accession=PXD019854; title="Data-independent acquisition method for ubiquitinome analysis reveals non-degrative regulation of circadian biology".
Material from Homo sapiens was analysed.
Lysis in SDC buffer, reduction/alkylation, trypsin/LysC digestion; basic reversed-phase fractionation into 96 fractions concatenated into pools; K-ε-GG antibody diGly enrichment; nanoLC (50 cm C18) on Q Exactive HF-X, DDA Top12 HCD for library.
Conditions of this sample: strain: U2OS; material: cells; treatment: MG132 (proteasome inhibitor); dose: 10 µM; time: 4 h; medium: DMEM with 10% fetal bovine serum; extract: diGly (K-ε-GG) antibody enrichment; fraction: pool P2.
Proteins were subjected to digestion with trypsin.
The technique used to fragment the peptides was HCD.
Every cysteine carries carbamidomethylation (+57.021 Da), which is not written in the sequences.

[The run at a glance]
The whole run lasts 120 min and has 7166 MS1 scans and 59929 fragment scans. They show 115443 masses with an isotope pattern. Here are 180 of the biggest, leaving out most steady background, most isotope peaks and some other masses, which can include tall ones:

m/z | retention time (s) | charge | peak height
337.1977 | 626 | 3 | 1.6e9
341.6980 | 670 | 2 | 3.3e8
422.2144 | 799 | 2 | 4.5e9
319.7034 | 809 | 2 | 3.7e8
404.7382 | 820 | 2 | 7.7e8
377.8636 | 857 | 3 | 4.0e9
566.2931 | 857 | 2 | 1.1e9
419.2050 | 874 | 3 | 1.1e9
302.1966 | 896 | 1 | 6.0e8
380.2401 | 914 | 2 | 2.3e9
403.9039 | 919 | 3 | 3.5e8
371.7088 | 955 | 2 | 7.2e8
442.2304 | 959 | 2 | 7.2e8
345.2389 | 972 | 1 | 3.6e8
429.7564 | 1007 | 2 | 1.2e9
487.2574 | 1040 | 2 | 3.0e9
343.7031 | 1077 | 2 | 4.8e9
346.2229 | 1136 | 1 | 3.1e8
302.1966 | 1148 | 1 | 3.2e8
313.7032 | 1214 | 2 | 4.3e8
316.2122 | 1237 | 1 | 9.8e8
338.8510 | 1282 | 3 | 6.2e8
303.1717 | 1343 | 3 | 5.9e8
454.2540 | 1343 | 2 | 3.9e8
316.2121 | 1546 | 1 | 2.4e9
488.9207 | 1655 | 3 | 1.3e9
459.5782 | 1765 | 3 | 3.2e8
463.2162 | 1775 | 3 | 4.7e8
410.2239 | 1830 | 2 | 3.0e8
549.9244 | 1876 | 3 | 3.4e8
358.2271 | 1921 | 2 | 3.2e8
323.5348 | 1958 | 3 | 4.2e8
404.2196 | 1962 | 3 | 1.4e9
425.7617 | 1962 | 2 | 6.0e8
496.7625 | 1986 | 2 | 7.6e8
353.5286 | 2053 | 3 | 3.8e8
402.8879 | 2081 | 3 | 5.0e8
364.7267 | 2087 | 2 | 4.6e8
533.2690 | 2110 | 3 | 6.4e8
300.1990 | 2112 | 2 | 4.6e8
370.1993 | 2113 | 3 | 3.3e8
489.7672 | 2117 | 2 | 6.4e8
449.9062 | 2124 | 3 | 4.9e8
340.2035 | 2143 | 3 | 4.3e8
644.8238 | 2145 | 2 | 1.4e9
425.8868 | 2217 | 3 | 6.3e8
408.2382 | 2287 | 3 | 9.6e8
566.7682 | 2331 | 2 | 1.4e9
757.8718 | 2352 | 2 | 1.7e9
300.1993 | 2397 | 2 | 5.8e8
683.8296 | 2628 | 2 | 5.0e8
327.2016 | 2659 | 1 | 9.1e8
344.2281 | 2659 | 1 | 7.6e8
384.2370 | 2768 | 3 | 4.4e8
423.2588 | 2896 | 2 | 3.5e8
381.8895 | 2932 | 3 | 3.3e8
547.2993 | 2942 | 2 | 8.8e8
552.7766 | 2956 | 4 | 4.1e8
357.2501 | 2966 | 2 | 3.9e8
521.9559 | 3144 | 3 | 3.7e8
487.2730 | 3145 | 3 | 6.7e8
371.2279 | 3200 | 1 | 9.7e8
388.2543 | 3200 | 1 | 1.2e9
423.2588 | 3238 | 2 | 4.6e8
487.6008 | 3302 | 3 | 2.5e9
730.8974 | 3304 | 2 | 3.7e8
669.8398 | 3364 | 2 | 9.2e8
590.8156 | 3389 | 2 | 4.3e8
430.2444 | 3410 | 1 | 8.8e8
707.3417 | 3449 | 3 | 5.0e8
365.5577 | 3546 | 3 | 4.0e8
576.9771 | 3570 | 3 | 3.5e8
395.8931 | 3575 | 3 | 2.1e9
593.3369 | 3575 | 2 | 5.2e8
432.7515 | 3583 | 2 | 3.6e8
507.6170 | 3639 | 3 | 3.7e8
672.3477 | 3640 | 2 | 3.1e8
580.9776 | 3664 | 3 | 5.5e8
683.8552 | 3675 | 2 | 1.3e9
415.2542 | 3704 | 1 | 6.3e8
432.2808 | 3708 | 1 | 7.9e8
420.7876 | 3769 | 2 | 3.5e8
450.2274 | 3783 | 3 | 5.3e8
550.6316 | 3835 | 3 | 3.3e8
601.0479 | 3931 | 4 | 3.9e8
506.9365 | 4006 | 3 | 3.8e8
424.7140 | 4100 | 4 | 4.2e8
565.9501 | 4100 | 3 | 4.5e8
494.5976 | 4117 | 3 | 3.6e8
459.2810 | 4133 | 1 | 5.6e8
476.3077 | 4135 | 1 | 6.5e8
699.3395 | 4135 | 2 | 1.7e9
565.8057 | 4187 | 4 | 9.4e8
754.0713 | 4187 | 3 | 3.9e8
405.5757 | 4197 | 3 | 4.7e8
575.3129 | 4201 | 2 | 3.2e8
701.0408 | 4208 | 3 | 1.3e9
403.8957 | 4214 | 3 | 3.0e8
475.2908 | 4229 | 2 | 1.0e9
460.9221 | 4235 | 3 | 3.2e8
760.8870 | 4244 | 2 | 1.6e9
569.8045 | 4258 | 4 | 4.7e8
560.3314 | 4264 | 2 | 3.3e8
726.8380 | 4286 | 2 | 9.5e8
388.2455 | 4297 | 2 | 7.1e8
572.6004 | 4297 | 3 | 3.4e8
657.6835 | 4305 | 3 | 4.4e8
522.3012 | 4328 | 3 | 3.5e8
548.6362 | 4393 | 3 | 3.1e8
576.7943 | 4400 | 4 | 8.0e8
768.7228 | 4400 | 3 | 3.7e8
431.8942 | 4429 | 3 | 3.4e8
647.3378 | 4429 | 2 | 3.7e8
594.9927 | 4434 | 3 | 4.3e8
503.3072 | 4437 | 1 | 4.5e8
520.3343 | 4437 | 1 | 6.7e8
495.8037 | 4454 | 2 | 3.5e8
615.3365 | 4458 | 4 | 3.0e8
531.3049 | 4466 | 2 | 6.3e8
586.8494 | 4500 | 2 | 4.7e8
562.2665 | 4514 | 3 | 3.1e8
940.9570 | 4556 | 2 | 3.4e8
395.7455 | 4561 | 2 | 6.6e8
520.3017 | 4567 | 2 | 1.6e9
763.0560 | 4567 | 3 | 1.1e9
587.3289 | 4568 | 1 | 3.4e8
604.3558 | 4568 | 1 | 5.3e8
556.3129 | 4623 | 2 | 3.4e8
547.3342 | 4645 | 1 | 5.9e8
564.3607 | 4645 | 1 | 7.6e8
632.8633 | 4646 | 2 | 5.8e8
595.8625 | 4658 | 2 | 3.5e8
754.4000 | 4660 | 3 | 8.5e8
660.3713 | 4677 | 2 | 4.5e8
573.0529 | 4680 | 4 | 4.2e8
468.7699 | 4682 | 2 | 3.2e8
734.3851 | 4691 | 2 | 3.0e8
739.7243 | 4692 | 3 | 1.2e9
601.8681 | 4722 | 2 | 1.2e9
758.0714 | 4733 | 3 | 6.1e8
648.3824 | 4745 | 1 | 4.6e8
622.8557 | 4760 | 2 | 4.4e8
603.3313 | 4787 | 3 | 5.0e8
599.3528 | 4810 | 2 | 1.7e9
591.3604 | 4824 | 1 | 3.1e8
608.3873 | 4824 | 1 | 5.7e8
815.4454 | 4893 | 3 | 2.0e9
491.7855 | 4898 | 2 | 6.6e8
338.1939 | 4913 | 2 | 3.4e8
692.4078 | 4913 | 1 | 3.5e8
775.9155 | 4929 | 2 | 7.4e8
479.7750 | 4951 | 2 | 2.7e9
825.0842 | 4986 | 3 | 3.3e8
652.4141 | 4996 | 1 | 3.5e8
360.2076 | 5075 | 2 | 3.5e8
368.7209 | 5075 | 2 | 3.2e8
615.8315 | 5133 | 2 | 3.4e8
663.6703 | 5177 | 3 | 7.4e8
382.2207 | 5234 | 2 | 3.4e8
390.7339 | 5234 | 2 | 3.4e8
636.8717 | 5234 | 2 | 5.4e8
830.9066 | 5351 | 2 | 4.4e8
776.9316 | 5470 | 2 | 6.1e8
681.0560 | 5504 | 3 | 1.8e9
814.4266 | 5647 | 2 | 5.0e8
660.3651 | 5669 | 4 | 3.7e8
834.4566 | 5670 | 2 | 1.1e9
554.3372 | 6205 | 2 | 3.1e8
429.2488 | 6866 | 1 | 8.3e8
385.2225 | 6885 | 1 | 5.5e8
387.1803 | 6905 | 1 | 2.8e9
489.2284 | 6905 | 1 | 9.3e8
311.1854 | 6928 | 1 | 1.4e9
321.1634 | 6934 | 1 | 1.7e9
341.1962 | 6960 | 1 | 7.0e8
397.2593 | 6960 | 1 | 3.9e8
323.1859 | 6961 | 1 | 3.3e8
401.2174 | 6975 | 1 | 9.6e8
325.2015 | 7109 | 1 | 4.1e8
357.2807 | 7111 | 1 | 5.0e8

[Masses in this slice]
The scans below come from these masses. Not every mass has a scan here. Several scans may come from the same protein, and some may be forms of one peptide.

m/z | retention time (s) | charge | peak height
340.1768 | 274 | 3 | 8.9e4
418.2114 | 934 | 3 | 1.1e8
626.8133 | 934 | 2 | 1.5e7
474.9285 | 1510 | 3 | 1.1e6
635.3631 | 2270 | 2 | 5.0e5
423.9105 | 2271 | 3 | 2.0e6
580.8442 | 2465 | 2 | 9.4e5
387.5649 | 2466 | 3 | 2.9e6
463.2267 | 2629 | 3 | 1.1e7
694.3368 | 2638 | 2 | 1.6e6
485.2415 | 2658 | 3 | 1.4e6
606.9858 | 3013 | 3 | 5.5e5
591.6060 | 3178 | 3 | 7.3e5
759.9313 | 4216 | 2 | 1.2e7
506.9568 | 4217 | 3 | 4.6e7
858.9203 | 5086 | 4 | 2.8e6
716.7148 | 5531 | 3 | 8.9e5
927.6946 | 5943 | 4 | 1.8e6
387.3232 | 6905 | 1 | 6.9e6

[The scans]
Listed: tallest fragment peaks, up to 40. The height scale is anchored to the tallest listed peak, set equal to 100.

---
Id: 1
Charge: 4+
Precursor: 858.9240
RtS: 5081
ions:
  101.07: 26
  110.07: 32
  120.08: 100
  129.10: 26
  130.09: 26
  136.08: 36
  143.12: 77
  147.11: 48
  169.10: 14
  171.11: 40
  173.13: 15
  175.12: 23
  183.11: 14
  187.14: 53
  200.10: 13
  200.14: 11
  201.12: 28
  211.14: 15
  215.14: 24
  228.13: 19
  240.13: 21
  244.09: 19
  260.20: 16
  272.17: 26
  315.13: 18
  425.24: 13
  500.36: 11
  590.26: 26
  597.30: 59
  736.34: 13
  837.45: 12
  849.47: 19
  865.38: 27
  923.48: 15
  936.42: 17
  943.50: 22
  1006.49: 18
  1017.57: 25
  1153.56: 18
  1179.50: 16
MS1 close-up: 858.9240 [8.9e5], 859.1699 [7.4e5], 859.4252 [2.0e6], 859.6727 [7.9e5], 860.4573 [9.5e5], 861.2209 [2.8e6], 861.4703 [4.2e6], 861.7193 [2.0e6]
Ions assigned:
120.08: immonium F
143.12: a2
187.14: y3++
147.11: y1
171.11: b2
110.07: immonium H
201.12: int. SL
865.38: b8
101.07: immonium Q
130.09: y1-NH3
590.26: b11++
129.10: y1-H2O
244.09: int. DQ
228.13: int. NL
315.13: int. NAE
1153.56: y9
1006.49: y8
936.42: b9
1179.50: b11
260.20: y2
173.13: int. SL-CO
183.11: int. SL-H2O
736.34: b7
200.10: int. AQ
200.14: int. NL-CO
Proposed sequence: AVDQHNAEAQDIFGK[+114.0429]NLNSLFNNM[+15.9949]EELIK, high
Source protein: Kinesin-like protein KIF11 (KIF11, P52732)

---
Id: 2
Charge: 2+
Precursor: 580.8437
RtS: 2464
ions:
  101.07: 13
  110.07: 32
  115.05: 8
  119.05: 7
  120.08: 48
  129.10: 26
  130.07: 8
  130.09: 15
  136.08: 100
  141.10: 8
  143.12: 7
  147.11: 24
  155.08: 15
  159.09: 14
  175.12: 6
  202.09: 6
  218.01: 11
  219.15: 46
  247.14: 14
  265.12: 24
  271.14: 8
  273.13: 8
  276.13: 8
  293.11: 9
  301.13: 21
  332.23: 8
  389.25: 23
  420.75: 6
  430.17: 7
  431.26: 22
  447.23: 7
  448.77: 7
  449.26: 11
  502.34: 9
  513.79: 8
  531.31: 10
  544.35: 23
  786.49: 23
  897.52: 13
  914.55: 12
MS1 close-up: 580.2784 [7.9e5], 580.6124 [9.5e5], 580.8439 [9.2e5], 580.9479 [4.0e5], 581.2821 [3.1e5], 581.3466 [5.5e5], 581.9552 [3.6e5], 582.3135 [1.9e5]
Ions assigned:
120.08: immonium F
219.15: a2
129.10: y1-H2O
147.11: y1
544.35: y5
786.49: y6
431.26: y4
130.09: y1-NH3
247.14: b2
101.07: immonium Q
897.52: y7-NH3
914.55: y7
449.26: y7-NH3++
531.31: y8++
Proposed sequence: VFQK[+114.0429]LGNLK, very high
Source protein: Outer kinetochore KNL1 complex subunit ZWINT (ZWINT, O95229)

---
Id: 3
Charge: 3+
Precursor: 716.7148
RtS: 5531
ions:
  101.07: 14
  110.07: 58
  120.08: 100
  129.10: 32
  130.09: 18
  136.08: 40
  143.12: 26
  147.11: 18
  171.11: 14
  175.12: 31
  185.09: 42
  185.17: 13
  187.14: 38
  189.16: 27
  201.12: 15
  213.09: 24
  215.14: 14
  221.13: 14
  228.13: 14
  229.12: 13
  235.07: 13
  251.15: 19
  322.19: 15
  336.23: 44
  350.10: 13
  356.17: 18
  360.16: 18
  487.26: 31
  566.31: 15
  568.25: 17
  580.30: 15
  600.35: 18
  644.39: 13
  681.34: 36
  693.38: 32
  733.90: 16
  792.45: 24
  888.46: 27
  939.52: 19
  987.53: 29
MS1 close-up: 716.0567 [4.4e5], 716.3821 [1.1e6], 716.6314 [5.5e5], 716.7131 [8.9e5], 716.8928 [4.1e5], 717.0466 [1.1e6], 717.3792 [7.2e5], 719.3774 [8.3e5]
Ions assigned:
175.12: y1
987.53: y7
888.46: y6
350.10: b3
644.39: y4
235.07: b2
Proposed sequence: M[+15.9949]SDILAEGITIVEDINK[+114.0429]R via the M+1 peak, low; or DPFAHLPKSTFVLDEFKR via the M+1 peak, very low
More than one sequence is compatible with the scan.
Source protein: Syntaxin-binding protein 2 (STXBP2, Q15833), if the peptide is right

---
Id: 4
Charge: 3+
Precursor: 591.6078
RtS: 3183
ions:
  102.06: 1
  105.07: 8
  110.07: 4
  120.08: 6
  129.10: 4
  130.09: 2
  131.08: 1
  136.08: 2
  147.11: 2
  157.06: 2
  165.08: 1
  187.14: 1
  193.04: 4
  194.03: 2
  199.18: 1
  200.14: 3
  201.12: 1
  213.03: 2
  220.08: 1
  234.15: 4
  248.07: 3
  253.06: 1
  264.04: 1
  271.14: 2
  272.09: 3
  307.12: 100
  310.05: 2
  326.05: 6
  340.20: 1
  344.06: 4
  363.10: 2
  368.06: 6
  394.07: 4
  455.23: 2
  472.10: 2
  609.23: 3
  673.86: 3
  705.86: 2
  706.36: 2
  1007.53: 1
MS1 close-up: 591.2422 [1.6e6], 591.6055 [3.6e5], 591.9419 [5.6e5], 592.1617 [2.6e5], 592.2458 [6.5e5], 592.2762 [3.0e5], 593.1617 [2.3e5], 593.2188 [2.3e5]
Ions assigned:
234.15: y2
129.10: y1-H2O
673.86: y11-CH4SO++
248.07: b2
136.08: immonium Y
147.11: y1
363.10: b3
130.09: y1-NH3
706.36: y11++ iso1
705.86: y11++
220.08: a2
1007.53: y9-CH4SO
Proposed sequence: SCDPK[+114.0429]GPLM[+15.9949]M[+15.9949]YISK, high
Source protein: Elongation factor 2 (EEF2, P13639)

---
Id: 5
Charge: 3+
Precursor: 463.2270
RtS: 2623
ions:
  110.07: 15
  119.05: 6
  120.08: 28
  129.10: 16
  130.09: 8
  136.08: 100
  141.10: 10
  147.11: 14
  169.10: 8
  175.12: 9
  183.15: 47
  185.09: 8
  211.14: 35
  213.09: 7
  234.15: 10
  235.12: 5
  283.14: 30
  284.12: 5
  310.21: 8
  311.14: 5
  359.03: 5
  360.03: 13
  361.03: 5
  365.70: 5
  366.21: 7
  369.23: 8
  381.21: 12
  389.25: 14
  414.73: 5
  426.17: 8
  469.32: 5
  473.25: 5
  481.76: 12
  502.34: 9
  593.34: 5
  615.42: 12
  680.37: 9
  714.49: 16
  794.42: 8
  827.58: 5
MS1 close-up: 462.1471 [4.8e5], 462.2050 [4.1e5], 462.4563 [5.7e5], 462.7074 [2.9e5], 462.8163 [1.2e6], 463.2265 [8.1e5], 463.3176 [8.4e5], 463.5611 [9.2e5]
Ions assigned:
136.08: immonium Y
283.14: a2
120.08: immonium F
129.10: y1-H2O
147.11: y1
481.76: y8++
381.21: y3
141.10: int. PA-CO
234.15: y2
680.37: y5
426.17: b3
130.09: y1-NH3
185.09: int. DP-CO
794.42: y6
169.10: int. PA
213.09: int. DP
473.25: y8-NH3++
311.14: b2
284.12: int. DPA
Proposed sequence: YFDPANGK[+114.0429]FSK, very high
Source protein: Elongation factor 2 (EEF2, P13639)

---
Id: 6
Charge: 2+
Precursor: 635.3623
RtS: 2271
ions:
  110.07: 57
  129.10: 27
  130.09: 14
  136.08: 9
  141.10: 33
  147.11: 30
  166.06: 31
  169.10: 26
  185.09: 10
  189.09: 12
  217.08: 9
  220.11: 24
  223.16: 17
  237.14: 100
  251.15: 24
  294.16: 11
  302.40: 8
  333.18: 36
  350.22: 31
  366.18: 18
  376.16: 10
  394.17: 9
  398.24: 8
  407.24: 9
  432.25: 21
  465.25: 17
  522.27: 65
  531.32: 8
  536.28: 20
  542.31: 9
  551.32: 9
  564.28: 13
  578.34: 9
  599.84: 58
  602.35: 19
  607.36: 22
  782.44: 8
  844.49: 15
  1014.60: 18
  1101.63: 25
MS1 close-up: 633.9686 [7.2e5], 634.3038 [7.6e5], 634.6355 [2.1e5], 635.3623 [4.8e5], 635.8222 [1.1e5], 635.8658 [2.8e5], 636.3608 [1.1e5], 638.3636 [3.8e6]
Ions assigned:
599.84: y11++
333.18: y3
141.10: a2
147.11: y1
129.10: y1-H2O
169.10: b2
1101.63: y10
432.25: y4
602.35: y6
1014.60: y9
844.49: y7
130.09: y1-NH3
542.31: y10-H2O++
551.32: y10++
531.32: y5
Proposed sequence: APSGLK[+114.0429]AVVGEK, very high
Source protein: Syntaxin-binding protein 2 (STXBP2, Q15833)

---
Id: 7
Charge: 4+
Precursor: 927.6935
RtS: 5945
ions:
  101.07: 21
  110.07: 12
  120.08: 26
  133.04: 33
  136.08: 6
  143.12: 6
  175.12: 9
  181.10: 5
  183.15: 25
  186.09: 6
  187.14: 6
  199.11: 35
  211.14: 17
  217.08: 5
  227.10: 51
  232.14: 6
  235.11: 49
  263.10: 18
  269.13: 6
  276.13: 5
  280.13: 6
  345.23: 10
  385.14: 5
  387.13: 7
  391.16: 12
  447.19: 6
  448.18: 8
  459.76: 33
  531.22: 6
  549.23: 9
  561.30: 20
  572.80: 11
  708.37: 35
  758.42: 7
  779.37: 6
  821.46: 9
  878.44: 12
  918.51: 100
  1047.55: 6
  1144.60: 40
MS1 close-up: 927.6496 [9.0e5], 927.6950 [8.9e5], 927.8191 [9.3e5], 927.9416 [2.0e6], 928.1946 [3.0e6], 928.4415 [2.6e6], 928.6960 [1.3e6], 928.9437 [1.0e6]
Ions assigned:
918.51: y8
227.10: int. PE
235.11: a2
1144.60: y10
199.11: int. TP
708.37: y6
133.04: immonium C(cam)
459.76: y8++
120.08: immonium F
183.15: int. PL-CO
101.07: immonium Q
561.30: y5
263.10: b2
211.14: int. PL
110.07: immonium H
391.16: b3
572.80: y10++
345.23: y3
175.12: y1
821.46: y7
549.23: b5
448.18: b4
387.13: int. CPE
136.08: immonium Y
232.14: y2
1047.55: y9
531.22: b5-H2O
186.09: int. QG
276.13: int. FQ
217.08: int. TD
181.10: int. TP-H2O
Proposed sequence: DFQGTPTFTYK[+114.0429]AAHIFFTDTCPEPLFSELGR, high
Source protein: Syntaxin-binding protein 2 (STXBP2, Q15833)

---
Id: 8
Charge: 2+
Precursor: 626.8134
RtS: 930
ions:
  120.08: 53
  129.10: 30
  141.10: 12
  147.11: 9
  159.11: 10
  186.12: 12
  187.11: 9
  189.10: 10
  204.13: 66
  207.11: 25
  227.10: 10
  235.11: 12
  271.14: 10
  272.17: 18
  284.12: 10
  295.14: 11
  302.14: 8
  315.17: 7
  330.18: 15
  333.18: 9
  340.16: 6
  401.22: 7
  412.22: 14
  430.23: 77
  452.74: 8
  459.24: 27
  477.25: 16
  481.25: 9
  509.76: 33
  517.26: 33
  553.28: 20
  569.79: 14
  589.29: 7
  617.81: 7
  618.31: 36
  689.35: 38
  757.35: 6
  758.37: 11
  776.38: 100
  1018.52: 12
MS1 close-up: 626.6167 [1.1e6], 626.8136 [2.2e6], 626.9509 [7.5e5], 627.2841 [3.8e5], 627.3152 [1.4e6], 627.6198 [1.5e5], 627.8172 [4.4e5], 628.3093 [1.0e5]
Ions assigned:
776.38: y8
430.23: y4
204.13: y2
120.08: immonium F
689.35: y7
618.31: y6
509.76: y9++
517.26: y5
129.10: y1-H2O
459.24: b3-H2O
207.11: a2
553.28: y10++
477.25: b3
330.18: int. SK[+114.0429]
412.22: y4-H2O
1018.52: y9
186.12: y2-H2O
235.11: b2
758.37: y8-H2O
227.10: int. PE
284.12: int. PEG
333.18: y3
187.11: y2-NH3
147.11: y1
401.22: int. K[+114.0429]SA
315.17: y3-H2O
617.81: precursor-H2O++
Proposed sequence: FSK[+114.0429]SATSPEGK, very high
Source protein: Elongation factor 2 (EEF2, P13639)

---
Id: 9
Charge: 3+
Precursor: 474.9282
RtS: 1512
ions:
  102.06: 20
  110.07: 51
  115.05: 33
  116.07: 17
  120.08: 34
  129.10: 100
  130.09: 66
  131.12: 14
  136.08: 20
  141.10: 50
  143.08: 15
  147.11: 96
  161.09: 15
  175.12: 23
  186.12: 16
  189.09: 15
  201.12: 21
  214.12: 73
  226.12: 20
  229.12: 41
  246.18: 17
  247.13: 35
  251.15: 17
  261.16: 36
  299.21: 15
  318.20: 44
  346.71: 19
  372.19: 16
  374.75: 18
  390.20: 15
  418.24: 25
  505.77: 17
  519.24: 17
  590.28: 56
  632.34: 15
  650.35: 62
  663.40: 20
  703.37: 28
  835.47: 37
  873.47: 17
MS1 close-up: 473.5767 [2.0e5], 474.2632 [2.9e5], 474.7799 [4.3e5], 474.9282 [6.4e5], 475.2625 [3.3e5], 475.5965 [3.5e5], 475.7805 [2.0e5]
Ions assigned:
129.10: y1-H2O
147.11: y1
130.09: y1-NH3
590.28: y5
110.07: immonium H
261.16: y2
703.37: y6
102.06: immonium E
873.47: y8
505.77: y9++
519.24: y4
372.19: y3-H2O
390.20: y3
Proposed sequence: GK[+114.0429]IHGIIAEENK, very high
Source protein: TBC1 domain family member 9B (TBC1D9B, Q66K14)

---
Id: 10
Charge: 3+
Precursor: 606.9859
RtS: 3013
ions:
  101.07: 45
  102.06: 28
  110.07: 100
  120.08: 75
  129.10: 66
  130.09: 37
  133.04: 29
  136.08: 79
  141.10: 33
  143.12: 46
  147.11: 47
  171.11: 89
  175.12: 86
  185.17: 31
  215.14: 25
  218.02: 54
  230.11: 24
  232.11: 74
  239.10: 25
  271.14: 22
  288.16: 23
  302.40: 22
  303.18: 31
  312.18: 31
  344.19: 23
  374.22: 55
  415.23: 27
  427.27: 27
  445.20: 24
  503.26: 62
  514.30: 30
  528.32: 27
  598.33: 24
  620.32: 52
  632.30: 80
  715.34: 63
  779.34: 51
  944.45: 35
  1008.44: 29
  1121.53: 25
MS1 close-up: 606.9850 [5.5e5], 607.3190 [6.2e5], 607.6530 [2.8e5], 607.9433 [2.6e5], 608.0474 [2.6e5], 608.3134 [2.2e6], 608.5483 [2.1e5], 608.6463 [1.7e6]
Ions assigned:
171.11: b2
175.12: y1
632.30: y5
715.34: y6-CH4SO
503.26: y4
374.22: y3
779.34: y6
143.12: a2
101.07: immonium Q
944.45: y8-CH4SO
303.18: y2
514.30: int. GLTK[+114.0429]
1008.44: y8
102.06: immonium E
427.27: int. K[+114.0429]AL
528.32: int. LTK[+114.0429]A
415.23: int. TK[+114.0429]A
1121.53: y9
445.20: y7-H2O++
Proposed sequence: IGLTK[+114.0429]ALTQM[+15.9949]EEAQR, very high
Source protein: Outer kinetochore KNL1 complex subunit ZWINT (ZWINT, O95229)

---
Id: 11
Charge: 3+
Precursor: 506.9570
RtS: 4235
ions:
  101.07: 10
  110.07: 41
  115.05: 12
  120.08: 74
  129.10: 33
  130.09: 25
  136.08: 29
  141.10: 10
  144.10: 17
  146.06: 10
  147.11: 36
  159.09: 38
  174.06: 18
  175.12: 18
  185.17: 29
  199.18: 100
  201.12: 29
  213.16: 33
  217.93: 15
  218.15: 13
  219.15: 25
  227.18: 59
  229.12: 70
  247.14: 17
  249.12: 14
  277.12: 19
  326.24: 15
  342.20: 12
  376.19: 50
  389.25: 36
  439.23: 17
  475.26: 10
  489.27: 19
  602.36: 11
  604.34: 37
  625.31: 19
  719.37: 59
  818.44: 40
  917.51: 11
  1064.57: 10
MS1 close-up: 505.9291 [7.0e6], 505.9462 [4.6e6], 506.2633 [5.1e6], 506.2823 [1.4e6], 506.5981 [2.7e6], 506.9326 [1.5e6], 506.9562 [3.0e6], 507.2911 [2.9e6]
Ions assigned:
199.18: a2
120.08: immonium F
229.12: int. VE
719.37: y5
227.18: b2
376.19: int. VEF
818.44: y6
604.34: y4
389.25: y2
147.11: y1
129.10: y1-H2O
213.16: int. LV
201.12: int. VE-CO
185.17: int. LV-CO
130.09: y1-NH3
219.15: int. FV-CO
489.27: int. LVEF
277.12: int. EF
247.14: int. FV
326.24: b3
249.12: int. EF-CO
342.20: int. LVE
602.36: b5
917.51: y7
101.07: immonium Q
475.26: int. VEFV
1064.57: y8
Proposed sequence: ILVEFVVDSQK[+114.0429]K, very high
Source protein: Outer kinetochore KNL1 complex subunit ZWINT (ZWINT, O95229)

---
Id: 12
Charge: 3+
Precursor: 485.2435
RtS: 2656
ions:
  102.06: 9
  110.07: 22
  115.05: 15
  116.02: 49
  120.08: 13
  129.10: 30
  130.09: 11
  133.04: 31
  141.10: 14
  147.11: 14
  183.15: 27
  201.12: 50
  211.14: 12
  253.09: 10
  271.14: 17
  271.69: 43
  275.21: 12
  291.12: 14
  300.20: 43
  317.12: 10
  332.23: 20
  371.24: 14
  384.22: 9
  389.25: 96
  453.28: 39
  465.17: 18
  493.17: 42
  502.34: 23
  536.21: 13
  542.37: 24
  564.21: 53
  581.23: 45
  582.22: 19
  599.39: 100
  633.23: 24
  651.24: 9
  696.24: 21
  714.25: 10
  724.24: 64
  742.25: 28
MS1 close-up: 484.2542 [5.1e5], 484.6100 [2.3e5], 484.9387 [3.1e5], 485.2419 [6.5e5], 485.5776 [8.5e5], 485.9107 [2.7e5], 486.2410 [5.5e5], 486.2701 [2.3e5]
Ions assigned:
599.39: y4
389.25: y2
724.24: b6-H2O
564.21: b5-H2O
300.20: y4++
493.17: b4-H2O
453.28: int. PIK[+114.0429]
133.04: immonium C(cam)
129.10: y1-H2O
742.25: b6
183.15: int. IP-CO
502.34: y3
110.07: immonium H
582.22: b5
371.24: y2-H2O
147.11: y1
211.14: int. IP
130.09: y1-NH3
714.25: a6
253.09: int. DH
102.06: a1
Proposed sequence: EEDHACIPIK[+114.0429]K, very high
Source protein: Elongation factor 2 (EEF2, P13639)

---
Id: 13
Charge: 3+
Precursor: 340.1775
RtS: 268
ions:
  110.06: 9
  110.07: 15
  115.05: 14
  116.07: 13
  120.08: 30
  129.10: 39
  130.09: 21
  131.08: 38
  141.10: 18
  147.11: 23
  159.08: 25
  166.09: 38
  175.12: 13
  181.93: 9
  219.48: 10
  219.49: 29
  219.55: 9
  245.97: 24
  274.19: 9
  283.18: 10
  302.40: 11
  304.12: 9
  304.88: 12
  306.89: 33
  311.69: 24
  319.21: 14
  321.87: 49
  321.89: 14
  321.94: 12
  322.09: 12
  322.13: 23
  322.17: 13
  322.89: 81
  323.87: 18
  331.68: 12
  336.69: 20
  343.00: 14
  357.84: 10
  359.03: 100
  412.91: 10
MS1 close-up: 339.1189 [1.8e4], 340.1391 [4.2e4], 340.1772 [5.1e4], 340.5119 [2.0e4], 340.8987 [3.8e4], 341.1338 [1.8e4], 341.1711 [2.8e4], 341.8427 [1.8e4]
Ions assigned:
129.10: y1-H2O
131.08: a2
159.08: b2
147.11: y1
130.09: y1-NH3
336.69: y5++
Proposed sequence: SATSPEGK[+114.0429]K, very low
Source protein: Elongation factor 2 (EEF2, P13639), if the peptide is right

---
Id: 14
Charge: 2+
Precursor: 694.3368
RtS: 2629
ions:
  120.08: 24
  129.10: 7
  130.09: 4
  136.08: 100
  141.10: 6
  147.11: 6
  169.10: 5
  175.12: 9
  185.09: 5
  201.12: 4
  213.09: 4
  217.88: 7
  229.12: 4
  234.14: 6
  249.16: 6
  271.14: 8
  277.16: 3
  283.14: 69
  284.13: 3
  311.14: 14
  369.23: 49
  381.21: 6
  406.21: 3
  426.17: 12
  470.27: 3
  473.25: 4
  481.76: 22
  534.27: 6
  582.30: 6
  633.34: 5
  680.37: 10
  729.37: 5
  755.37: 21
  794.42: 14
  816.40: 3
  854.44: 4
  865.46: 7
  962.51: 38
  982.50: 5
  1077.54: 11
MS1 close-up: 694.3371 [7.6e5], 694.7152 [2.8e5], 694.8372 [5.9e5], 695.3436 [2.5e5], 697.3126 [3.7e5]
The same neutral mass as scan 5, in a different charge state and at about the same time. The peaks in common include that scan's b2, b3, y1, y2, y3, y5, y6 and y8++.
Ions assigned:
136.08: immonium Y
283.14: a2
962.51: y8
120.08: immonium F
481.76: y8++
794.42: y6
311.14: b2
426.17: b3
1077.54: y9
680.37: y5
129.10: y1-H2O
865.46: y7
381.21: y3
234.14: y2
534.27: int. GK[+114.0429]FS
141.10: int. PA-CO
582.30: int. PANGK[+114.0429]
147.11: y1
169.10: int. PA
729.37: int. PANGK[+114.0429]F
185.09: int. DP-CO
130.09: y1-NH3
213.09: int. DP
473.25: y8-NH3++
284.13: int. DPA
Proposed sequence: YFDPANGK[+114.0429]FSK, very high
Source protein: Elongation factor 2 (EEF2, P13639)

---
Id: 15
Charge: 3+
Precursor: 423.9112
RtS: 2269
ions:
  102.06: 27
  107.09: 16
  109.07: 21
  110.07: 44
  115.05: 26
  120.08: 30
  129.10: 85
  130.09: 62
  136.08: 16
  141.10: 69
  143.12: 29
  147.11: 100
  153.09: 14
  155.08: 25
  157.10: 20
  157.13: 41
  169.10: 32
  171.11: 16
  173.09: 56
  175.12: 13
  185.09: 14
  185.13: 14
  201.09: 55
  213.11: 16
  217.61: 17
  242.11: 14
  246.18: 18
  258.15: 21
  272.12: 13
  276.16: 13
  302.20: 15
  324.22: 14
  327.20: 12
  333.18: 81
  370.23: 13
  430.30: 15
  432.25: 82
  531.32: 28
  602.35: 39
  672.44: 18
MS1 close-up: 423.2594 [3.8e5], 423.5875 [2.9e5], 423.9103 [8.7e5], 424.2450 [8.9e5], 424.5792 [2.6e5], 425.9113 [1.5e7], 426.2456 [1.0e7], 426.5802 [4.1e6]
The same neutral mass as scan 6, in a different charge state and at about the same time. Shared peaks include scan 6's b2, y1, y3, y4, y5 and y6.
Ions assigned:
147.11: y1
129.10: y1-H2O
432.25: y4
333.18: y3
141.10: a2
130.09: y1-NH3
602.35: y6
169.10: b2
143.12: int. GL-CO
531.32: y5
102.06: immonium E
258.15: y2-H2O
157.10: int. VG
171.11: int. GL
185.09: int. PS
242.11: int. PSG
276.16: y2
327.20: int. AVVG
Proposed sequence: APSGLK[+114.0429]AVVGEK, very high
Source protein: Syntaxin-binding protein 2 (STXBP2, Q15833)

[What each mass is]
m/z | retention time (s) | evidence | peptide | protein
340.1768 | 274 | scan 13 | SATSPEGK[+114.0429]K (only a guess) | EEF2, if the peptide is right
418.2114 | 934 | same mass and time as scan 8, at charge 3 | FSK[+114.0429]SATSPEGK | EEF2
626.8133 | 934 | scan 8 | FSK[+114.0429]SATSPEGK | EEF2
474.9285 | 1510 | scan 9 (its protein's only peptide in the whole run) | GK[+114.0429]IHGIIAEENK | TBC1D9B (rests on one peptide)
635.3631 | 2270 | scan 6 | APSGLK[+114.0429]AVVGEK | STXBP2
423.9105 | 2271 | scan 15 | APSGLK[+114.0429]AVVGEK | STXBP2
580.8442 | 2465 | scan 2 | VFQK[+114.0429]LGNLK | ZWINT
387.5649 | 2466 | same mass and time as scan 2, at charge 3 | VFQK[+114.0429]LGNLK | ZWINT
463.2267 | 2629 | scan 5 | YFDPANGK[+114.0429]FSK | EEF2
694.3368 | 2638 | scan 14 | YFDPANGK[+114.0429]FSK | EEF2
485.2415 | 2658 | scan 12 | EEDHACIPIK[+114.0429]K | EEF2
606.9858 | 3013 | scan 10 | IGLTK[+114.0429]ALTQM[+15.9949]EEAQR | ZWINT
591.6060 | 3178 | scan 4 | SCDPK[+114.0429]GPLM[+15.9949]M[+15.9949]YISK | EEF2
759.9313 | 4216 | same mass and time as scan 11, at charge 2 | ILVEFVVDSQK[+114.0429]K | ZWINT
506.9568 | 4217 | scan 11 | ILVEFVVDSQK[+114.0429]K | ZWINT
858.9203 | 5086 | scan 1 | AVDQHNAEAQDIFGK[+114.0429]NLNSLFNNM[+15.9949]EELIK | KIF11
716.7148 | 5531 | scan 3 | M[+15.9949]SDILAEGITIVEDINK[+114.0429]R via the M+1 peak (uncertain) | STXBP2, if the peptide is right
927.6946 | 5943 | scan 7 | DFQGTPTFTYK[+114.0429]AAHIFFTDTCPEPLFSELGR | STXBP2
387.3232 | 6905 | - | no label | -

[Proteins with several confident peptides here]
- Scans 2, 10 and 11: 3 peptides of Outer kinetochore KNL1 complex subunit ZWINT (ZWINT, O95229). These scans cover residues 38-49, 112-126 and 188-196 of its 277 residues.
- Scans 4, 5, 8, 12 and 14: 4 peptides of Elongation factor 2 (EEF2, P13639). These scans cover residues 265-283, 387-400 and 562-572 of its 858 residues. Scan 13 may belong here too.
- Scans 6, 7 and 15: 2 peptides of Syntaxin-binding protein 2 (STXBP2, Q15833). These scans cover residues 2-13 and 90-120 of its 593 residues. Scan 3 may belong here too.